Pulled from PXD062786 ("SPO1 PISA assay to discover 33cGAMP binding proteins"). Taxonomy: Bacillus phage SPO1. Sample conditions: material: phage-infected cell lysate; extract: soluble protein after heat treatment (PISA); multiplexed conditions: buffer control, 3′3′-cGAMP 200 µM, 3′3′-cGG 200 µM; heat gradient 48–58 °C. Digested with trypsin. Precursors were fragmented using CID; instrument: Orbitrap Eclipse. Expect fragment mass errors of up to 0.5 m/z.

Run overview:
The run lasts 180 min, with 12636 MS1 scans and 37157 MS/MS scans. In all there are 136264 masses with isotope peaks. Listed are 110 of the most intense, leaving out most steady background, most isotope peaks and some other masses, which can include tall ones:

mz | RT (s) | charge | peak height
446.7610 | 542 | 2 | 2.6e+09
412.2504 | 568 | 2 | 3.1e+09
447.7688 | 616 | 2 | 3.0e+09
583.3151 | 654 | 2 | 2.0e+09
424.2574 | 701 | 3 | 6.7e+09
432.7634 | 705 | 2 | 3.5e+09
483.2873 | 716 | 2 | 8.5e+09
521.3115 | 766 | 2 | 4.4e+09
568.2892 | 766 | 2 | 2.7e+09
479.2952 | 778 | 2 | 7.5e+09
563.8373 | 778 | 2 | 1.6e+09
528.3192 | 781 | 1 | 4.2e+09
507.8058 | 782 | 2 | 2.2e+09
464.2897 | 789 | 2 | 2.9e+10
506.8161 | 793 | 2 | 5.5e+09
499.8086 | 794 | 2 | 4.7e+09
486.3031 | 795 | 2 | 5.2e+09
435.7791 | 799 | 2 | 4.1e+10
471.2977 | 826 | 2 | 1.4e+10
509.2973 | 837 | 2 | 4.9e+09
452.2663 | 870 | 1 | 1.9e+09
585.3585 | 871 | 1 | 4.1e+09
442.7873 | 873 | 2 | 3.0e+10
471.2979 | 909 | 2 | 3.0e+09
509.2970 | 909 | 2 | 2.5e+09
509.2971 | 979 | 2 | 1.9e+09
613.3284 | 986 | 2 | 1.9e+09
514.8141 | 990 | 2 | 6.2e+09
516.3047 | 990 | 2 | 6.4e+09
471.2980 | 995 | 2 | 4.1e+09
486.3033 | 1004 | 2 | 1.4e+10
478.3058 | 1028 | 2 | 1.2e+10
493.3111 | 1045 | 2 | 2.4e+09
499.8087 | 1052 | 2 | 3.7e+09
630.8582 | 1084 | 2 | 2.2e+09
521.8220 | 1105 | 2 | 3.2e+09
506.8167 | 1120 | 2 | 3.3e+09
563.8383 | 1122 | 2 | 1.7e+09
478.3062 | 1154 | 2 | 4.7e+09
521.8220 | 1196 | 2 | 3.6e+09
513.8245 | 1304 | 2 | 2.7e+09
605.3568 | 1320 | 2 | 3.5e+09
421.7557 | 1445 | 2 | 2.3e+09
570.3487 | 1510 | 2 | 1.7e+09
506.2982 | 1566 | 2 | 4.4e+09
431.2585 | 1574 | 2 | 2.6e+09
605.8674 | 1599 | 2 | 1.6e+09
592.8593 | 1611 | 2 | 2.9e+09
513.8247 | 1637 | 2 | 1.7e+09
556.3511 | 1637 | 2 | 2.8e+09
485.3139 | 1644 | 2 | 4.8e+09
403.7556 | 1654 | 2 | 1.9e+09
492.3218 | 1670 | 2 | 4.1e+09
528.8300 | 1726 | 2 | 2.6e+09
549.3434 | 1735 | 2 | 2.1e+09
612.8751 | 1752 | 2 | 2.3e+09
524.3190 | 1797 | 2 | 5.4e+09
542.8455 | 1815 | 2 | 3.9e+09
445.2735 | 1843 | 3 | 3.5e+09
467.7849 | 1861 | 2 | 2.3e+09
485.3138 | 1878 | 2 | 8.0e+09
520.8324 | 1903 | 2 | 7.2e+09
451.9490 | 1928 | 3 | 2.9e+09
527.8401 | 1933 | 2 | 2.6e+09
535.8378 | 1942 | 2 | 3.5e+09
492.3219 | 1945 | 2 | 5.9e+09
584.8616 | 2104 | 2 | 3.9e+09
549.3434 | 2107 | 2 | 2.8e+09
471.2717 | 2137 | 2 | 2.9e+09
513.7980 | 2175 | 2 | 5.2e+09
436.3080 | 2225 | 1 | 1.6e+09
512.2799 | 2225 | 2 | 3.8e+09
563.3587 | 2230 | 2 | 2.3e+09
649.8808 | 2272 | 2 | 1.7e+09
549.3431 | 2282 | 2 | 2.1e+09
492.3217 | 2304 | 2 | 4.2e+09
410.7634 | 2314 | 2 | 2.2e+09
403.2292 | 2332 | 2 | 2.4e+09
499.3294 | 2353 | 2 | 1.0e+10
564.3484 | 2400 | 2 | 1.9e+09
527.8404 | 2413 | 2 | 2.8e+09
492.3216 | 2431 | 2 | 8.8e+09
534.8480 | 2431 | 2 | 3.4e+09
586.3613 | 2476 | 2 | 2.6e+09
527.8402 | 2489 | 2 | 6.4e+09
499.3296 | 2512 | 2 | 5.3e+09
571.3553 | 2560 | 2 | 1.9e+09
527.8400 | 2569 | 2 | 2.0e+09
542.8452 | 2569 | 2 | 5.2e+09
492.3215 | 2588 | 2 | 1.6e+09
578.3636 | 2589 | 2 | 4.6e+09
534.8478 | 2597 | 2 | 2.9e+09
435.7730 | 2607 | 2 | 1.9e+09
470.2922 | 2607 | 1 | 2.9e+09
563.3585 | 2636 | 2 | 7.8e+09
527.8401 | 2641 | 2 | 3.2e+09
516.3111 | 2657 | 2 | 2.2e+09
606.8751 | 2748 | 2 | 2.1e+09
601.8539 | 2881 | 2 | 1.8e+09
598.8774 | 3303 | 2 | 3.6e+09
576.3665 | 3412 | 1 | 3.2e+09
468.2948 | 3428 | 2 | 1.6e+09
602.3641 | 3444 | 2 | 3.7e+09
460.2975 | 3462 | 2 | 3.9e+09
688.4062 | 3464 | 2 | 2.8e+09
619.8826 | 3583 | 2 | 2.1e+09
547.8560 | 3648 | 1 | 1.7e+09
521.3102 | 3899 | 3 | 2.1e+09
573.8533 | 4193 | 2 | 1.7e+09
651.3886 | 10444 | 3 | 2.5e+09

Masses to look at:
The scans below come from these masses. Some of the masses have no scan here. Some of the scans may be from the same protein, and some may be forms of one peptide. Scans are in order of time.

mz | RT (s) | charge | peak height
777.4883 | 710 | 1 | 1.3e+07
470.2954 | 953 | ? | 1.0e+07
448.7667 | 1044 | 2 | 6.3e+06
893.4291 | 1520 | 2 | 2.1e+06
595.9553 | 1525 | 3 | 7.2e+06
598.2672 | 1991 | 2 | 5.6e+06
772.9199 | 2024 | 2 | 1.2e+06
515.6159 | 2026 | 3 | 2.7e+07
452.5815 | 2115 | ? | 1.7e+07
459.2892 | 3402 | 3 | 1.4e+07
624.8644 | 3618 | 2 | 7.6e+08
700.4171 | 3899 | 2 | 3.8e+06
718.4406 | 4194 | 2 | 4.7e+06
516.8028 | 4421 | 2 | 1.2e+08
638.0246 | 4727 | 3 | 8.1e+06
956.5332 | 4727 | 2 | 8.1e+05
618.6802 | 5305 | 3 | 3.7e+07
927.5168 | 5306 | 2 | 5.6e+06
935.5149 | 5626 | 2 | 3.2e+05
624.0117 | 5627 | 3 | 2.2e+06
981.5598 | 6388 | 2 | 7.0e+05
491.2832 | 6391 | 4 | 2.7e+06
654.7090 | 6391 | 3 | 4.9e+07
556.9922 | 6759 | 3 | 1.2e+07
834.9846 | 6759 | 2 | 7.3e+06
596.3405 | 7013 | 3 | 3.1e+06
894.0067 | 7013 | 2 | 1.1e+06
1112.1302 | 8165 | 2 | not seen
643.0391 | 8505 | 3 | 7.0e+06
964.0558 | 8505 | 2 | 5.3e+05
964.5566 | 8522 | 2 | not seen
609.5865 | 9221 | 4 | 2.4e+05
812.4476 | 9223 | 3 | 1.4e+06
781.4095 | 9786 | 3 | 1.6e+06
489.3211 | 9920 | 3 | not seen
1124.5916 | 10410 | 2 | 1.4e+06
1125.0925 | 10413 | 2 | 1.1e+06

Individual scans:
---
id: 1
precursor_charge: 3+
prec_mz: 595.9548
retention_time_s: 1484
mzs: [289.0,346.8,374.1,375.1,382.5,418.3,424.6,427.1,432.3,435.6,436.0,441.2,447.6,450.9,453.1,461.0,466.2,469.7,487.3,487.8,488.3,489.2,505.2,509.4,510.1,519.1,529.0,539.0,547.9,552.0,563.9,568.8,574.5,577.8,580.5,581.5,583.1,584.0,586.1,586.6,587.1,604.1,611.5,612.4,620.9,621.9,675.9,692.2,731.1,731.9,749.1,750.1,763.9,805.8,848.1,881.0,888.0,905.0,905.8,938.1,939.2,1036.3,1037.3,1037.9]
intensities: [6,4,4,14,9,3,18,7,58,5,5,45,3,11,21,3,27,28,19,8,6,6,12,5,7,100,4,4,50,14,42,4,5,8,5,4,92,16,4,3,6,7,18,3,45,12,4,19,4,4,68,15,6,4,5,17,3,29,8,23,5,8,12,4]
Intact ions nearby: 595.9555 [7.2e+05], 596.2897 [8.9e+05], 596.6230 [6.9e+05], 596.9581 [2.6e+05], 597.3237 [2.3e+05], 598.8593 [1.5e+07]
Top candidate: [TMTpro]-DNM[Oxidation]TVGVGAGQM[Oxidation]NR
Certainty: confident
Annotated peaks:
- 289.0: y2
- 436.0: y3
- 563.9: y4
- 620.9: y5
- 692.2: y6
- 375.1: y7++
- 848.1: y8
- 424.6: y8++
- 905.0: y9
- 453.1: y9++
- 881.0: b5
- 938.1: b6
- 1037.3: b7
- 519.1: b7++
- 547.9: b8++
- 583.1: b9++
- 611.5: b10++
- 763.9: b4-H2O
- 749.1: y7 or b12++
- 621.9: y5 M+1
- 939.2: b6 M+1

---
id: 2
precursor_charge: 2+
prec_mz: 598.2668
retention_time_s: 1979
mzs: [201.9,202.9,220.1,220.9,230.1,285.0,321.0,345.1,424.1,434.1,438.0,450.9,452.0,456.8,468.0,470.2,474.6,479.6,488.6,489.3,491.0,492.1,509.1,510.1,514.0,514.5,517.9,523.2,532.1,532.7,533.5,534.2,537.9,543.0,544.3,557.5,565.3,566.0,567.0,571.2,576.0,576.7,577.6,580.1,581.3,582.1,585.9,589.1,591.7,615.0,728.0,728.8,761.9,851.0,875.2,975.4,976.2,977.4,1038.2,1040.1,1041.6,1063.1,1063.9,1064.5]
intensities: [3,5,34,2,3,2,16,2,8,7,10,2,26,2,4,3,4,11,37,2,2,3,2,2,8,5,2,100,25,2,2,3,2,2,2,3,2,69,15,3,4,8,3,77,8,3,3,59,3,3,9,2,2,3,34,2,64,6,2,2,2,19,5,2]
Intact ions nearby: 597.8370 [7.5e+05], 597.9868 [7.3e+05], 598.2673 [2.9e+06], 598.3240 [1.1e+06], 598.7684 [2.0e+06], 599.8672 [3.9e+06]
Top candidate: no reliable match

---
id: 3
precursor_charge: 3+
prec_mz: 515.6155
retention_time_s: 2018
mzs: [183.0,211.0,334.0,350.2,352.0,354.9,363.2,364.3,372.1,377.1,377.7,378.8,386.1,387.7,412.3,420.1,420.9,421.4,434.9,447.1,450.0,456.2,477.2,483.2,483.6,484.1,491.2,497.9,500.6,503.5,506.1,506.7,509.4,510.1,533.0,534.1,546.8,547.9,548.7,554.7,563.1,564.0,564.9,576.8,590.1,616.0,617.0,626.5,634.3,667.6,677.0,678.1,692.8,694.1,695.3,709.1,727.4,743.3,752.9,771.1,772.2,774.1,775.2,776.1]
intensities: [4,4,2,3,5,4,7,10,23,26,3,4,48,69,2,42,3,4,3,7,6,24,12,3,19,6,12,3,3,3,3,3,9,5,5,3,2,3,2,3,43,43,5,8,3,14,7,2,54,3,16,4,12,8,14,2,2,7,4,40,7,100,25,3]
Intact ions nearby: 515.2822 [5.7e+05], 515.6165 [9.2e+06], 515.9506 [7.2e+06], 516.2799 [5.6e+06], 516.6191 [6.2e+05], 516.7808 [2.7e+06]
Top candidate: [TMTpro]-DITHPINSSTR
Certainty: confident
Annotated peaks:
- 450.0: y4
- 564.0: y5
- 774.1: y7
- 387.7: y7++
- 456.2: y8++
- 506.7: y9++
- 563.1: y10++
- 420.1: b1
- 533.0: b2
- 634.3: b3
- 771.1: b4
- 386.1: b4++
- 491.2: b6++
- 616.0: b3-H2O
- 509.4: prec-H2O+++
- 564.9: y5 M+1
- 617.0: b3-H2O M+1
- 772.2: b4 M+1
- 775.2: y7 M+1

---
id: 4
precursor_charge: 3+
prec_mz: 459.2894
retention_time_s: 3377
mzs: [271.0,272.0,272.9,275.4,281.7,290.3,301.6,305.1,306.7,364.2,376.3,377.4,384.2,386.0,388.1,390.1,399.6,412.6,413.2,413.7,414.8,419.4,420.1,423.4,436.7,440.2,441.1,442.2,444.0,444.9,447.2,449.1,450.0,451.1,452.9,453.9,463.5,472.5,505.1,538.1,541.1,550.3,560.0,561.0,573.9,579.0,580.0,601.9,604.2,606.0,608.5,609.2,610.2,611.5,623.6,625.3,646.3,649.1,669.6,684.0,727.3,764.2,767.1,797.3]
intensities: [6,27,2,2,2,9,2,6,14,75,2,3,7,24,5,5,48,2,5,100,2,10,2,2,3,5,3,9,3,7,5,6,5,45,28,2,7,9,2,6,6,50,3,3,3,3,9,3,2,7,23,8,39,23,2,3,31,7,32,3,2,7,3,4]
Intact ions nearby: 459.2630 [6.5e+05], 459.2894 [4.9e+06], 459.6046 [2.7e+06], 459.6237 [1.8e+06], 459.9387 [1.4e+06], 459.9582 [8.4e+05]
Top candidate: [TMTpro]-HVADVVK[TMTpro]
Certainty: confident
Annotated peaks:
- 451.1: y1
- 550.3: y2
- 442.2: b1
- 541.1: b2
- 306.7: b3++
- 727.3: b4
- 364.2: b4++
- 413.7: b5++

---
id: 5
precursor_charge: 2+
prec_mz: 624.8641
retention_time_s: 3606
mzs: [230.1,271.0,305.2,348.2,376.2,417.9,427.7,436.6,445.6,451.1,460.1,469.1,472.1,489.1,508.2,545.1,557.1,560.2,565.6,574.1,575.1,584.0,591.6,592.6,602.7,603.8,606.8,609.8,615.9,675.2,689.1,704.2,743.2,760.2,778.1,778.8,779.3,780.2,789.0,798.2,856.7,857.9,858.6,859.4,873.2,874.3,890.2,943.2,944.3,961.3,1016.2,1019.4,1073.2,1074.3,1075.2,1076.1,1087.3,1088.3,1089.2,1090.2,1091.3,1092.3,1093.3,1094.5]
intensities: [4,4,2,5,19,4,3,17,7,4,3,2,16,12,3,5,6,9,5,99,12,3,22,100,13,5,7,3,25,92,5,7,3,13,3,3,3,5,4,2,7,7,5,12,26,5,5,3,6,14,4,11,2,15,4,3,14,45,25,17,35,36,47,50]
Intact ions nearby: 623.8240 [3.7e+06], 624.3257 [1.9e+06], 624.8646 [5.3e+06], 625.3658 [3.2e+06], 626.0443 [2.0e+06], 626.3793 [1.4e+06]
Top candidate: [TMTpro]-ALADNTALR
Certainty: confident
Annotated peaks:
- 460.1: y4
- 574.1: y5
- 689.1: y6
- 760.2: y7
- 873.2: y8
- 376.2: b1
- 489.1: b2
- 560.2: b3
- 675.2: b4
- 890.2: b6
- 961.3: b7
- 1074.3: b8
- 271.0: y2-NH3
- 557.1: y5-NH3
- 743.2: y7-NH3
- 943.2: b7-H2O
- 944.3: b7-NH3
- 348.2: a1
- 615.9: prec-H2O++
- 575.1: y5 M+1
- 874.3: y8 M+1
- 1075.2: b8 M+1

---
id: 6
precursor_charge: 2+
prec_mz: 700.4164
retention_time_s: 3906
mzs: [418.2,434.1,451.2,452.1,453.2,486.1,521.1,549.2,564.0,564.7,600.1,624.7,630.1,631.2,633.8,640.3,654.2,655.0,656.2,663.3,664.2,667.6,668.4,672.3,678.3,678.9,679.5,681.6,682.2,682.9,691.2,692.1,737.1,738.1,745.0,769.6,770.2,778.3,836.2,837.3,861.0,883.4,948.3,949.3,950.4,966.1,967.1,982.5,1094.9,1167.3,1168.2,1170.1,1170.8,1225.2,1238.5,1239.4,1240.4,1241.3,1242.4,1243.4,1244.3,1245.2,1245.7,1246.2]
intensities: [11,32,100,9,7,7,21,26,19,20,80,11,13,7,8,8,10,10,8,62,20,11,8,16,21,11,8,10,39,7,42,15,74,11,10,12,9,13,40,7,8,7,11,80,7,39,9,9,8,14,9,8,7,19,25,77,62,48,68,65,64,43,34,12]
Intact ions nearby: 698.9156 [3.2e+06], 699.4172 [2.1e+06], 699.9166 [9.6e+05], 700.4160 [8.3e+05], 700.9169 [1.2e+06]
Top candidate: [TMTpro]-ESTDVIK[TMTpro]
Certainty: confident
Annotated peaks:
- 451.2: y1
- 564.0: y2
- 663.3: y3
- 778.3: y4
- 966.1: y6
- 434.1: b1
- 521.1: b2
- 737.1: b4
- 836.2: b5
- 949.3: b6
- 691.2: prec-H2O++
- 452.1: y1 M+1
- 664.2: y3 M+1
- 738.1: b4 M+1
- 837.3: b5 M+1
- 950.4: b6 M+1
- 967.1: y6 M+1

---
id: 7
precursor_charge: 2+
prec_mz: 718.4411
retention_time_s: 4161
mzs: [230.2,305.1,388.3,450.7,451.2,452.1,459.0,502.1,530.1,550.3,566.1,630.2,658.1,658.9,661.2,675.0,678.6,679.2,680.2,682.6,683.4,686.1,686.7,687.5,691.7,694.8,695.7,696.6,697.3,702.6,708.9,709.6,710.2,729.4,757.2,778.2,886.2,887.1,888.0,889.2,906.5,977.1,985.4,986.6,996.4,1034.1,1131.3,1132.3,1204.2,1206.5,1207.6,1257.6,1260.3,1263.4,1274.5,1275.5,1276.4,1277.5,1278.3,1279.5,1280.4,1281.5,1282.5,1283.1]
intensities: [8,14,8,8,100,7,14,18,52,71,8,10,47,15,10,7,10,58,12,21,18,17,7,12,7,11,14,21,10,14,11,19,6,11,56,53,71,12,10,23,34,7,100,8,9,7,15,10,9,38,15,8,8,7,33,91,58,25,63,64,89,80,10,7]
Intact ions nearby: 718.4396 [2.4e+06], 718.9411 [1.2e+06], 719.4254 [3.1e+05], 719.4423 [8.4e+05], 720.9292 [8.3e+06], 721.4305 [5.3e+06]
Top candidate: [TMTpro]-PGAQVEVK[TMTpro]
Certainty: confident
Annotated peaks:
- 451.2: y1
- 550.3: y2
- 679.2: y3
- 778.2: y4
- 906.5: y5
- 459.0: b2
- 530.1: b3
- 658.1: b4
- 757.2: b5
- 886.2: b6
- 985.4: b7
- 661.2: y3-H2O
- 502.1: a3
- 630.2: a4
- 709.6: prec-H2O++
- 452.1: y1 M+1
- 658.9: b4 M+1
- 680.2: y3 M+1
- 887.1: b6 M+1

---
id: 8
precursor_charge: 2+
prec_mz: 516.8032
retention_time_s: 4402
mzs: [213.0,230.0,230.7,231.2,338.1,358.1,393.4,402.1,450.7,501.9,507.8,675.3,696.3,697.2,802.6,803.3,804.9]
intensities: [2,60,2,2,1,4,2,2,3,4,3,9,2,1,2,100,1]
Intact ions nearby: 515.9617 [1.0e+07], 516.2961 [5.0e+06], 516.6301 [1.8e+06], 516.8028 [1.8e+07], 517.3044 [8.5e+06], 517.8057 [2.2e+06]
Top candidate: [TMTpro]-SLGIQPN
Certainty: likely
Annotated peaks:
- 230.0: y2
- 358.1: y3
- 675.3: b4
- 803.3: b5
- 507.8: prec-H2O++

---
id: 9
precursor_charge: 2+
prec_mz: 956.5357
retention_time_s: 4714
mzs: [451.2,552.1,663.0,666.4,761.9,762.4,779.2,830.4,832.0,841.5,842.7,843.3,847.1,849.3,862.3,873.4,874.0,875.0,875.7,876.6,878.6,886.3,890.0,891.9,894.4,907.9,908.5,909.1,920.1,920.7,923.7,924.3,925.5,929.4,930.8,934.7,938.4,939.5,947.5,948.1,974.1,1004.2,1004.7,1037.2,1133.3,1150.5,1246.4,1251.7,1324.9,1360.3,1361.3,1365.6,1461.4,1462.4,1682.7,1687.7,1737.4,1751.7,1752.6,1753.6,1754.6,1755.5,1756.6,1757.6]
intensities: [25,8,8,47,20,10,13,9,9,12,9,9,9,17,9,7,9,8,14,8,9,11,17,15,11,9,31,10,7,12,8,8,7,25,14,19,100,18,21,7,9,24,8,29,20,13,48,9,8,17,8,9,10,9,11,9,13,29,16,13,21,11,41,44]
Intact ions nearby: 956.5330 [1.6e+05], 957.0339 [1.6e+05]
Top candidate: [TMTpro]-NQNTIEEINTK[TMTpro]
Certainty: confident
Annotated peaks:
- 451.2: y1
- 552.1: y2
- 666.4: y3
- 779.2: y4
- 908.5: y5
- 1037.2: y6
- 1150.5: y7
- 1251.7: y8
- 1365.6: y9
- 1004.2: b6
- 1133.3: b7
- 1246.4: b8
- 1461.4: b10
- 762.4: b4 or y4-NH3
- 947.5: prec-H2O++
- 948.1: prec-NH3++
- 1462.4: b10 M+1

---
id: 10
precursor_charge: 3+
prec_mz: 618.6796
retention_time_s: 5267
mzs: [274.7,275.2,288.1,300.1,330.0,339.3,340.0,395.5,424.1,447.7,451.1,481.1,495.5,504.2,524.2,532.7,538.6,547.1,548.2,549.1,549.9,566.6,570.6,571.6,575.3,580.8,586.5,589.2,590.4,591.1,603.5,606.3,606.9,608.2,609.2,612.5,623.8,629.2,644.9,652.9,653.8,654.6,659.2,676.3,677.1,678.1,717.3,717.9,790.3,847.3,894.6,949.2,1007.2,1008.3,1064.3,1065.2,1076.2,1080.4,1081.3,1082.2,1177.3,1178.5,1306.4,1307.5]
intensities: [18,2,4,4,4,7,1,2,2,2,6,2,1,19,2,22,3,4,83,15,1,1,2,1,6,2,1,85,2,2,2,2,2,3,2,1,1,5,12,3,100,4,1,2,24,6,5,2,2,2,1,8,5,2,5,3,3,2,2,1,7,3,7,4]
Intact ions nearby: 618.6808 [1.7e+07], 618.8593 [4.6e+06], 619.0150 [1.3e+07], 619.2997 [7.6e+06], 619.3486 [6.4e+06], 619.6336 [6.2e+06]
Top candidate: [TMTpro]-QAM[Oxidation]ENLGIEPK[TMTpro]
Certainty: confident
Annotated peaks:
- 451.1: y1
- 548.2: y2
- 274.7: y2++
- 677.1: y3
- 790.3: y4
- 847.3: y5
- 424.1: y5++
- 447.7: b5++
- 1007.2: b6
- 1064.3: b7
- 532.7: b7++
- 1177.3: b8
- 589.2: b8++
- 1306.4: b9
- 653.8: b9++
- 644.9: b9-H2O++
- 504.2: b6++ or b2
- 549.1: y2 M+1
- 678.1: y3 M+1
- 1008.3: b6 M+1
- 1065.2: b7 M+1
- 1178.5: b8 M+1
- 1307.5: b9 M+1

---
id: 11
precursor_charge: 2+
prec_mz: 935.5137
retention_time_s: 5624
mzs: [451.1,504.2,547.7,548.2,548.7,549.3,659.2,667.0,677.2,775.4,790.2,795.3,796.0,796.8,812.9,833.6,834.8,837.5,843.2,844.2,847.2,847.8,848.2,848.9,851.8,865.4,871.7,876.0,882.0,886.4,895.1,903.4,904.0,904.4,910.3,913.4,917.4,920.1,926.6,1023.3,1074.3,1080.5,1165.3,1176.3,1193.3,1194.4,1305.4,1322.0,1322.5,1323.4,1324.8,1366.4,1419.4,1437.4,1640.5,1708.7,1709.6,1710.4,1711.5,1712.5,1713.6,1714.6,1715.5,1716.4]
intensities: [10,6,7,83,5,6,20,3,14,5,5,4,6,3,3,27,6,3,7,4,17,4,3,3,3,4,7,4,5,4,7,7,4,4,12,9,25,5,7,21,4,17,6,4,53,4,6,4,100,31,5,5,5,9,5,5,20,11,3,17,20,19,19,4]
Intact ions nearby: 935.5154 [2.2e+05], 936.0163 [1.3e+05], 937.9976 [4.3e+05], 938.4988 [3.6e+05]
Relative to scan 10, the neutral mass is about 16.00 Da heavier. Recurring here: that scan's y1, y2, y3, y4 and y5. Shifted by that mass: scan 10's b6 to 1023.3, b7 to 1080.5, b8 to 1193.3, b9 to 1322.5.
Top candidate: [TMTpro]-QAM[Dioxidation]ENLGIEPK[TMTpro]
Certainty: probable
Annotated peaks:
- 451.1: y1
- 548.2: y2
- 677.2: y3
- 790.2: y4
- 847.2: y5
- 1074.3: y7
- 1366.4: y9
- 1437.4: y10
- 504.2: b2
- 667.0: b3
- 796.0: b4
- 910.3: b5
- 1023.3: b6
- 1080.5: b7
- 1193.3: b8
- 1322.5: b9
- 659.2: y3-H2O
- 1176.3: b8-NH3
- 1305.4: b9-NH3
- 796.8: b4 M+1
- 1194.4: b8 M+1
- 1323.4: b9 M+1

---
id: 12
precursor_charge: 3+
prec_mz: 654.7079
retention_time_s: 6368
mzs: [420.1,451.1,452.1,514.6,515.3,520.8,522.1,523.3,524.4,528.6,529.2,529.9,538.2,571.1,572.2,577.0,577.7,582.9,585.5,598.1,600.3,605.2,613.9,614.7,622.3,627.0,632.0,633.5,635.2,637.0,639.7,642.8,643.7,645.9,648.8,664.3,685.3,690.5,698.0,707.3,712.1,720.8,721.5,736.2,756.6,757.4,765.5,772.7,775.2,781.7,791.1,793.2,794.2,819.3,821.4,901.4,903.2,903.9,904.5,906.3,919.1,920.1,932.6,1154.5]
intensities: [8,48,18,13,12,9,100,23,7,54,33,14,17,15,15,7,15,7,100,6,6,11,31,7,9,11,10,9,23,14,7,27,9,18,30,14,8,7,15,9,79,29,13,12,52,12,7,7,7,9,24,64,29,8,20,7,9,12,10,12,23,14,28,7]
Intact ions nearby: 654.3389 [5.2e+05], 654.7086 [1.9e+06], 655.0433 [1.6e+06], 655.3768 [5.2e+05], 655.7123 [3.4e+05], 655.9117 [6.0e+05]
Top candidate: [TMTpro]-DELEQHLGTIAK[TMTpro]
Certainty: confident
Annotated peaks:
- 451.1: y1
- 522.1: y2
- 635.2: y3
- 736.2: y4
- 793.2: y5
- 906.3: y6
- 707.3: y10++
- 420.1: b1
- 791.1: b4
- 919.1: b5
- 528.6: b6++
- 585.5: b7++
- 613.9: b8++
- 664.3: b9++
- 720.8: b10++
- 756.6: b11++
- 775.2: y5-H2O
- 1154.5: y8-NH3
- 901.4: b5-H2O
- 648.8: prec-H2O+++
- 452.1: y1 M+1
- 523.3: y2 M+1
- 794.2: y5 M+1
- 920.1: b5 M+1

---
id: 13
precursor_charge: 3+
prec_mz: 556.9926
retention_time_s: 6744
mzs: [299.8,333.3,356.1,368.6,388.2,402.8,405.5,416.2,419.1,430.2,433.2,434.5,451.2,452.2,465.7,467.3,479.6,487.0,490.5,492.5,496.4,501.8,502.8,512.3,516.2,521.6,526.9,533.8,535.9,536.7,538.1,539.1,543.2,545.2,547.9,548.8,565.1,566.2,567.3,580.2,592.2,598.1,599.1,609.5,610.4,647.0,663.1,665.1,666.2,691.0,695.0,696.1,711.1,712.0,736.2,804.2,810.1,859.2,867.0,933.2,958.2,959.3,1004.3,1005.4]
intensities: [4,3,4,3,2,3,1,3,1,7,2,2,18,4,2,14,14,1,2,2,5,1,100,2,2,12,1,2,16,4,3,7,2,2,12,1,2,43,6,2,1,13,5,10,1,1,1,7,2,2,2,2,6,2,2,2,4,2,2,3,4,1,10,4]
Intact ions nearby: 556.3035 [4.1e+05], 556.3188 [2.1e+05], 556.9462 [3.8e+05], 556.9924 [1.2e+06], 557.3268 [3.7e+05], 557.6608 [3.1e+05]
Top candidate: [TMTpro]-IGTDIEAVDK[TMTpro]
Certainty: confident
Annotated peaks:
- 451.2: y1
- 566.2: y2
- 665.1: y3
- 598.1: y8++
- 804.2: b5
- 402.8: b5++
- 933.2: b6
- 467.3: b6++
- 1004.3: b7
- 502.8: b7++
- 609.5: b9++
- 452.2: y1 M+1
- 567.3: y2 M+1
- 666.2: y3 M+1
- 1005.4: b7 M+1

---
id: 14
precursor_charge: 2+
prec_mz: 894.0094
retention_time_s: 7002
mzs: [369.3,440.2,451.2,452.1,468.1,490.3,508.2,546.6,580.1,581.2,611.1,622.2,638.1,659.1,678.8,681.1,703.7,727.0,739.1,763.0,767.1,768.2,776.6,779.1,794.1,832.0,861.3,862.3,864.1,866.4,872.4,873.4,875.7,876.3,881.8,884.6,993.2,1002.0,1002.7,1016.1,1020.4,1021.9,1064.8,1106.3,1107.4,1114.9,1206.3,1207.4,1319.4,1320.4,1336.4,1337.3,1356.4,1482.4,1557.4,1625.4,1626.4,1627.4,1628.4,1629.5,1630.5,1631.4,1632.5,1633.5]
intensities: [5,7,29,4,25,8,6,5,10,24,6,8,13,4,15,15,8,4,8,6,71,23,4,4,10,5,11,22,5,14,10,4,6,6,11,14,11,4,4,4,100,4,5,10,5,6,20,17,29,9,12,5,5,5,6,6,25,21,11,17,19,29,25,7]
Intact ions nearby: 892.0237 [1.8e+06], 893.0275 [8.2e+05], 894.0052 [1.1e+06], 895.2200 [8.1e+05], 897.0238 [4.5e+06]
Top candidate: [TMTpro]-YLGEPELTEK[TMTpro]
Certainty: confident
Annotated peaks:
- 451.2: y1
- 580.1: y2
- 681.1: y3
- 794.1: y4
- 1020.4: y6
- 1206.3: y8
- 1319.4: y9
- 468.1: b1
- 581.2: b2
- 638.1: b3
- 767.1: b4
- 864.1: b5
- 993.2: b6
- 1106.3: b7
- 1336.4: b9
- 440.2: a1
- 739.1: a4
- 884.6: prec-H2O++
- 452.1: y1 M+1
- 768.2: b4 M+1
- 1107.4: b7 M+1
- 1320.4: y9 M+1
- 1337.3: b9 M+1

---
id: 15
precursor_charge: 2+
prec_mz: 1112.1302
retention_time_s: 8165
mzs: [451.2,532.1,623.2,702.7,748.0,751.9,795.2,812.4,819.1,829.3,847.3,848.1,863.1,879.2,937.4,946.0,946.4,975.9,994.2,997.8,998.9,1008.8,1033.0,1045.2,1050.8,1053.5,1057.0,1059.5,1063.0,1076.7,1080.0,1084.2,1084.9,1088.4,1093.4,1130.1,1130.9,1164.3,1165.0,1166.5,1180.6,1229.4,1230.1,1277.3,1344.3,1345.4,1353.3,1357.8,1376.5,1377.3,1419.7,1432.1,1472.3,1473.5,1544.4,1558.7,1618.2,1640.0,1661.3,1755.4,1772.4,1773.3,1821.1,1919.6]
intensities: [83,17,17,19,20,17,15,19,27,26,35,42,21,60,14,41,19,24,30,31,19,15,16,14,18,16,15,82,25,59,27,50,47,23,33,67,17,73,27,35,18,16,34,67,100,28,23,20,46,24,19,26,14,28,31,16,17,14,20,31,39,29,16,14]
Top candidate: [TMTpro]-VQESVVLAVDQGAGDK[TMTpro]
Certainty: confident
Annotated peaks:
- 451.2: y1
- 623.2: y3
- 879.2: y6
- 994.2: y7
- 1093.4: y8
- 1164.3: y9
- 1277.3: y10
- 1376.5: y11
- 532.1: b2
- 748.0: b4
- 847.3: b5
- 946.4: b6
- 1059.5: b7
- 1229.4: b9
- 1344.3: b10
- 829.3: b5-H2O
- 1345.4: b10 M+1
- 1377.3: y11 M+1

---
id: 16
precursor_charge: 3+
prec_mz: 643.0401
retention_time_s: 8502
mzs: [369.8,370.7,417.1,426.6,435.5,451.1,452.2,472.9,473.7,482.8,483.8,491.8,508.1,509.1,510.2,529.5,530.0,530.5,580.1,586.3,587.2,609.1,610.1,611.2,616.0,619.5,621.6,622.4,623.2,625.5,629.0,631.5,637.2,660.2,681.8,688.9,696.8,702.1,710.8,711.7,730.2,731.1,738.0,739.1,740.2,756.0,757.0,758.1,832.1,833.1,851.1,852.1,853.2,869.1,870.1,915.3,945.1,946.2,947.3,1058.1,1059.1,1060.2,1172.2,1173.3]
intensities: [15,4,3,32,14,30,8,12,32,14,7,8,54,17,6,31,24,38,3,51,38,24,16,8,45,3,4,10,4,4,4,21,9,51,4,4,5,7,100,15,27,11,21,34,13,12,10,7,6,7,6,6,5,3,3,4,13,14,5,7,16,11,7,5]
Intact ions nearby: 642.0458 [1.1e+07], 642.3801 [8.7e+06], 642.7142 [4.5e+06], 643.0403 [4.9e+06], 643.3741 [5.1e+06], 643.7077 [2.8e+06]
Top candidate: [TMTpro]-TDPDVIILM[Oxidation]TGK[TMTpro]
Certainty: confident
Annotated peaks:
- 451.1: y1
- 508.1: y2
- 609.1: y3
- 756.0: y4
- 491.8: y6++
- 945.1: b6
- 473.7: b6++
- 529.5: b7++
- 586.3: b8++
- 660.2: b9++
- 710.8: b10++
- 739.1: b11++
- 482.8: y6-H2O++
- 637.2: prec-H2O+++
- 452.2: y1 M+1
- 509.1: y2 M+1

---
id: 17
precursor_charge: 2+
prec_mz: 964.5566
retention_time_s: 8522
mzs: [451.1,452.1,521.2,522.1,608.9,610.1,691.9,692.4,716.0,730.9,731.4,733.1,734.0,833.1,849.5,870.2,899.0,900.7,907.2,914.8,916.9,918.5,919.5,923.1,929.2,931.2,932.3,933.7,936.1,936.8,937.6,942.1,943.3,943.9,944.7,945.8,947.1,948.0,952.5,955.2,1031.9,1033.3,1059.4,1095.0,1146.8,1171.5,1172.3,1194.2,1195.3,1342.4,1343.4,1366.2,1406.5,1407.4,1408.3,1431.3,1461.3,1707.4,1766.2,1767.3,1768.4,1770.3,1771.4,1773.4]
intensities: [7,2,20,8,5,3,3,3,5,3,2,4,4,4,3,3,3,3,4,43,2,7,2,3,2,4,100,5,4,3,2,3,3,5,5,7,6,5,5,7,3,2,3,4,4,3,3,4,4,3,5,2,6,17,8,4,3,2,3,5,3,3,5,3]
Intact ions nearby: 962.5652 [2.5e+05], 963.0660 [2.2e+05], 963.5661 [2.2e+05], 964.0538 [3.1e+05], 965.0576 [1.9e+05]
Top candidate: [TMTpro]-TDPDVIILM[Oxidation]TGK[TMTpro] picked at isotope +1
Certainty: unlikely
Annotated peaks:
- 451.1: y1
- 521.2: b2
- 733.1: b4
- 1171.5: b8
- 452.1: y1 M+1
- 522.1: b2 M+1

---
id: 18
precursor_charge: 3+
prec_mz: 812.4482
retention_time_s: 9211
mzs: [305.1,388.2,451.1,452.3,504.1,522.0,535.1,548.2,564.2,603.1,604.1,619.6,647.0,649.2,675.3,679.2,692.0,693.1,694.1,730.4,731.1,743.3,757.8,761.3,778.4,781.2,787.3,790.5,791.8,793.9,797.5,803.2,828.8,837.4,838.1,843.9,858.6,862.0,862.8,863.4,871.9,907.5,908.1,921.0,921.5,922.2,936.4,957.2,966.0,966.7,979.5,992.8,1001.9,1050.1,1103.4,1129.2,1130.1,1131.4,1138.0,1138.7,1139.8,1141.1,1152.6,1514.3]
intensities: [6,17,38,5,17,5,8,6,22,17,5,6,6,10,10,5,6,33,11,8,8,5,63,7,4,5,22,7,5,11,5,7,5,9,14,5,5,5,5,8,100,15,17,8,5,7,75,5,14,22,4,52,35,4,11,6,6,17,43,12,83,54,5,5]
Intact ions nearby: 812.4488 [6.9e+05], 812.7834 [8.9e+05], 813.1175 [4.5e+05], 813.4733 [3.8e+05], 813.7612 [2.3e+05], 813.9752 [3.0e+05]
Top candidate: [TMTpro]-TERPSIYSFELDEIK[TMTpro]
Certainty: confident
Annotated peaks:
- 451.1: y1
- 564.2: y2
- 921.5: y5
- 535.1: b2
- 619.6: b8++
- 757.8: b10++
- 871.9: b12++
- 936.4: b13++
- 992.8: b14++
- 675.3: y3-H2O
- 862.8: b12-H2O++
- 693.1: y3 or b9++

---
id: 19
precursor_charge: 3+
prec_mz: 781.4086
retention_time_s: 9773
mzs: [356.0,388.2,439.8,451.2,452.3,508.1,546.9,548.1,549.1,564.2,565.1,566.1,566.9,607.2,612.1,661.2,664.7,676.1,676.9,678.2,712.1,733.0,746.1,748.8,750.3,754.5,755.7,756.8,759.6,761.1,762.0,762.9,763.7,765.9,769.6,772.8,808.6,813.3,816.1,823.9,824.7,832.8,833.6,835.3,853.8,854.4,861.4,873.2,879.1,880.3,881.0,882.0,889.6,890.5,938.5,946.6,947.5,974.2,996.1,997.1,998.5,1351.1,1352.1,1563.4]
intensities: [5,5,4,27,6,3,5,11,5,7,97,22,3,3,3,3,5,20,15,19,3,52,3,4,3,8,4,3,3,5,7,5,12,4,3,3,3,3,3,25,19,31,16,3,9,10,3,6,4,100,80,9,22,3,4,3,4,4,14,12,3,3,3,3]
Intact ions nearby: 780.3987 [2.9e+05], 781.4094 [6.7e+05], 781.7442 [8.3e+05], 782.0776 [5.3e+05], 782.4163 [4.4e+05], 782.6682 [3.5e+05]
Top candidate: [TMTpro]-EM[Oxidation]NWDPEEIVTLNK[TMTpro]
Certainty: confident
Annotated peaks:
- 451.2: y1
- 565.1: y2
- 678.2: y3
- 439.8: y5++
- 996.1: b5
- 676.1: b8++
- 733.0: b9++
- 1563.4: b10
- 832.8: b11++
- 889.6: b12++
- 548.1: y2-NH3
- 661.2: y3-NH3
- 861.4: y5-NH3
- 823.9: b11-H2O++
- 880.3: b12-H2O++
- 881.0: b4 or y12++
- 452.3: y1 M+1
- 549.1: y2-NH3 M+1
- 566.1: y2 M+1

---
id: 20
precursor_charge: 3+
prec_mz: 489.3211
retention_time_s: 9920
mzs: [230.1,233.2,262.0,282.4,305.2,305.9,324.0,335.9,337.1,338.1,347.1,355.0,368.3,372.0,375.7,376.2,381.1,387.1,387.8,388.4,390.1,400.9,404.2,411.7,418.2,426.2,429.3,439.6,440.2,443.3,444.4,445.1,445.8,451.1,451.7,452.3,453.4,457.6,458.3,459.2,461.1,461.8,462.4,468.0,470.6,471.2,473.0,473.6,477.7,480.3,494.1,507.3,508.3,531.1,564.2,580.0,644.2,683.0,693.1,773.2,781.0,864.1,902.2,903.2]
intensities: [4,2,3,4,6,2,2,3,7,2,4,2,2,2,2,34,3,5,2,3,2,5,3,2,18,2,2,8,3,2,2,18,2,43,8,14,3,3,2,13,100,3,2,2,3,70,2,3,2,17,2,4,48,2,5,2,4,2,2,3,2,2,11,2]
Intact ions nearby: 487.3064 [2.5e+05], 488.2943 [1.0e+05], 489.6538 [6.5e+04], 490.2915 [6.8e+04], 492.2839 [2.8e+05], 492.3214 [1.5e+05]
Top candidate: [TMTpro]-ILLEEIK[TMTpro]
Certainty: likely
Competing matches: [TMTpro]-LILEELK[TMTpro], unlikely
Annotated peaks (best match):
- 451.1: y1
- 564.2: y2
- 411.7: y4++
- 418.2: b1
- 531.1: b2
- 644.2: b3
- 773.2: b4
- 902.2: b5
- 451.7: b5++
- 508.3: b6++
- 459.2: y5-H2O++
- 903.2: b5 M+1

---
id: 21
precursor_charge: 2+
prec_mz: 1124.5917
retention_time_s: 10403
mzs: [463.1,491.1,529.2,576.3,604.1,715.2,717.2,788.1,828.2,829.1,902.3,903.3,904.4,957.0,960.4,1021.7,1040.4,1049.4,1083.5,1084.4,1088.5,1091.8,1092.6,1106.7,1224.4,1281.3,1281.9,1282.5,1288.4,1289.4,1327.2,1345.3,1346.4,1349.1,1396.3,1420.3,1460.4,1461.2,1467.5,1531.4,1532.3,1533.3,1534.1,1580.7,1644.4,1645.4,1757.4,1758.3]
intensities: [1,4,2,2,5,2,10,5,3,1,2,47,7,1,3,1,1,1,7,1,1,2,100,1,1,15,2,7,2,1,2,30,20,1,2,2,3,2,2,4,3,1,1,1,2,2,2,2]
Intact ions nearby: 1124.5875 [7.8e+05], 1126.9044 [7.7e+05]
Top candidate: [TMTpro]-GEILADGPSM[Oxidation]ELGELALGR
Certainty: confident
Annotated peaks:
- 529.2: y5
- 715.2: y7
- 828.2: y8
- 1288.4: y12
- 1345.3: y13
- 1460.4: y14
- 1531.4: y15
- 1644.4: y16
- 491.1: b2
- 604.1: b3
- 717.2: b4
- 788.1: b5
- 903.3: b6
- 960.4: b7
- 1420.3: b11
- 1327.2: y13-H2O
- 576.3: a3
- 829.1: y8 M+1
- 904.4: b6 M+1
- 1289.4: y12 M+1
- 1346.4: y13 M+1
- 1461.2: y14 M+1
- 1532.3: y15 M+1
- 1645.4: y16 M+1

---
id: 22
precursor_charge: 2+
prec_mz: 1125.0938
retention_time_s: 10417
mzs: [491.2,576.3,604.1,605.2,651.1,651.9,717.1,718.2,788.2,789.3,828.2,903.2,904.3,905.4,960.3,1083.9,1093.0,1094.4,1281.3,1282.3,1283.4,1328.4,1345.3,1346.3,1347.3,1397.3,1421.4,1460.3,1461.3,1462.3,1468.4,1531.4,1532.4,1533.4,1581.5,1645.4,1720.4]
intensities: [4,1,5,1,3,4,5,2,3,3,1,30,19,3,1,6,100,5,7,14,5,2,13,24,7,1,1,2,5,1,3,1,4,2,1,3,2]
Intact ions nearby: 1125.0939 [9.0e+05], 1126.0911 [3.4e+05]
Top candidate: [TMTpro]-GEILADGPSM[Oxidation]ELGELALGR picked at isotope +1
Certainty: probable
Annotated peaks:
- 828.2: y8
- 1345.3: y13
- 491.2: b2
- 604.1: b3
- 717.1: b4
- 788.2: b5
- 903.2: b6
- 960.3: b7
- 605.2: b3 M+1
- 718.2: b4 M+1
- 904.3: b6 M+1

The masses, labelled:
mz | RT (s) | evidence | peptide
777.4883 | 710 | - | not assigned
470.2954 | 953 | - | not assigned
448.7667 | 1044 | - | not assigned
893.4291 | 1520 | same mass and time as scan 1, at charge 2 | [TMTpro]-DNM[Oxidation]TVGVGAGQM[Oxidation]NR
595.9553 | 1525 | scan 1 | [TMTpro]-DNM[Oxidation]TVGVGAGQM[Oxidation]NR
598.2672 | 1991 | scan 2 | not assigned
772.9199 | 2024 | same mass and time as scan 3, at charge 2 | [TMTpro]-DITHPINSSTR
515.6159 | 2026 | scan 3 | [TMTpro]-DITHPINSSTR
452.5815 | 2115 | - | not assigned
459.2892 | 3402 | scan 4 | [TMTpro]-HVADVVK[TMTpro]
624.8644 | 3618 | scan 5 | [TMTpro]-ALADNTALR
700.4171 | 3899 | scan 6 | [TMTpro]-ESTDVIK[TMTpro]
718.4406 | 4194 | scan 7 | [TMTpro]-PGAQVEVK[TMTpro]
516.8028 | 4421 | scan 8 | [TMTpro]-SLGIQPN (uncertain)
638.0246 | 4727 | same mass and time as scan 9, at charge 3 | [TMTpro]-NQNTIEEINTK[TMTpro]
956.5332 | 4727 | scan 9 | [TMTpro]-NQNTIEEINTK[TMTpro]
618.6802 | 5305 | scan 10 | [TMTpro]-QAM[Oxidation]ENLGIEPK[TMTpro]
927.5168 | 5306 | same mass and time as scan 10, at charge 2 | [TMTpro]-QAM[Oxidation]ENLGIEPK[TMTpro]
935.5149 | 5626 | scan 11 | [TMTpro]-QAM[Dioxidation]ENLGIEPK[TMTpro]
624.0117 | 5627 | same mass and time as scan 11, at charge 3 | [TMTpro]-QAM[Dioxidation]ENLGIEPK[TMTpro]
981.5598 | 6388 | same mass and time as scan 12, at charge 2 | [TMTpro]-DELEQHLGTIAK[TMTpro]
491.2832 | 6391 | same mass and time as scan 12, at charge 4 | [TMTpro]-DELEQHLGTIAK[TMTpro]
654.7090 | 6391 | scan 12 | [TMTpro]-DELEQHLGTIAK[TMTpro]
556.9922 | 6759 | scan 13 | [TMTpro]-IGTDIEAVDK[TMTpro]
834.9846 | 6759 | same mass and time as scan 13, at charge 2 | [TMTpro]-IGTDIEAVDK[TMTpro]
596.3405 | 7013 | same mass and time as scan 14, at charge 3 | [TMTpro]-YLGEPELTEK[TMTpro]
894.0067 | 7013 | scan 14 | [TMTpro]-YLGEPELTEK[TMTpro]
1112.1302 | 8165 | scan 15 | [TMTpro]-VQESVVLAVDQGAGDK[TMTpro]
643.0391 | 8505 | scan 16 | [TMTpro]-TDPDVIILM[Oxidation]TGK[TMTpro]
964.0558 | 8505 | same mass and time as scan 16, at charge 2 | [TMTpro]-TDPDVIILM[Oxidation]TGK[TMTpro]
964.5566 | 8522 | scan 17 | [TMTpro]-TDPDVIILM[Oxidation]TGK[TMTpro] picked at isotope +1 (only a guess)
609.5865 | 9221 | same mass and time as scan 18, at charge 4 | [TMTpro]-TERPSIYSFELDEIK[TMTpro]
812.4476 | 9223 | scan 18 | [TMTpro]-TERPSIYSFELDEIK[TMTpro]
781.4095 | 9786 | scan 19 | [TMTpro]-EM[Oxidation]NWDPEEIVTLNK[TMTpro]
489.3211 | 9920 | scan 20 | [TMTpro]-ILLEEIK[TMTpro] (I or L uncertain)
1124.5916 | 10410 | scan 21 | [TMTpro]-GEILADGPSM[Oxidation]ELGELALGR
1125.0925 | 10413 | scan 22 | [TMTpro]-GEILADGPSM[Oxidation]ELGELALGR picked at isotope +1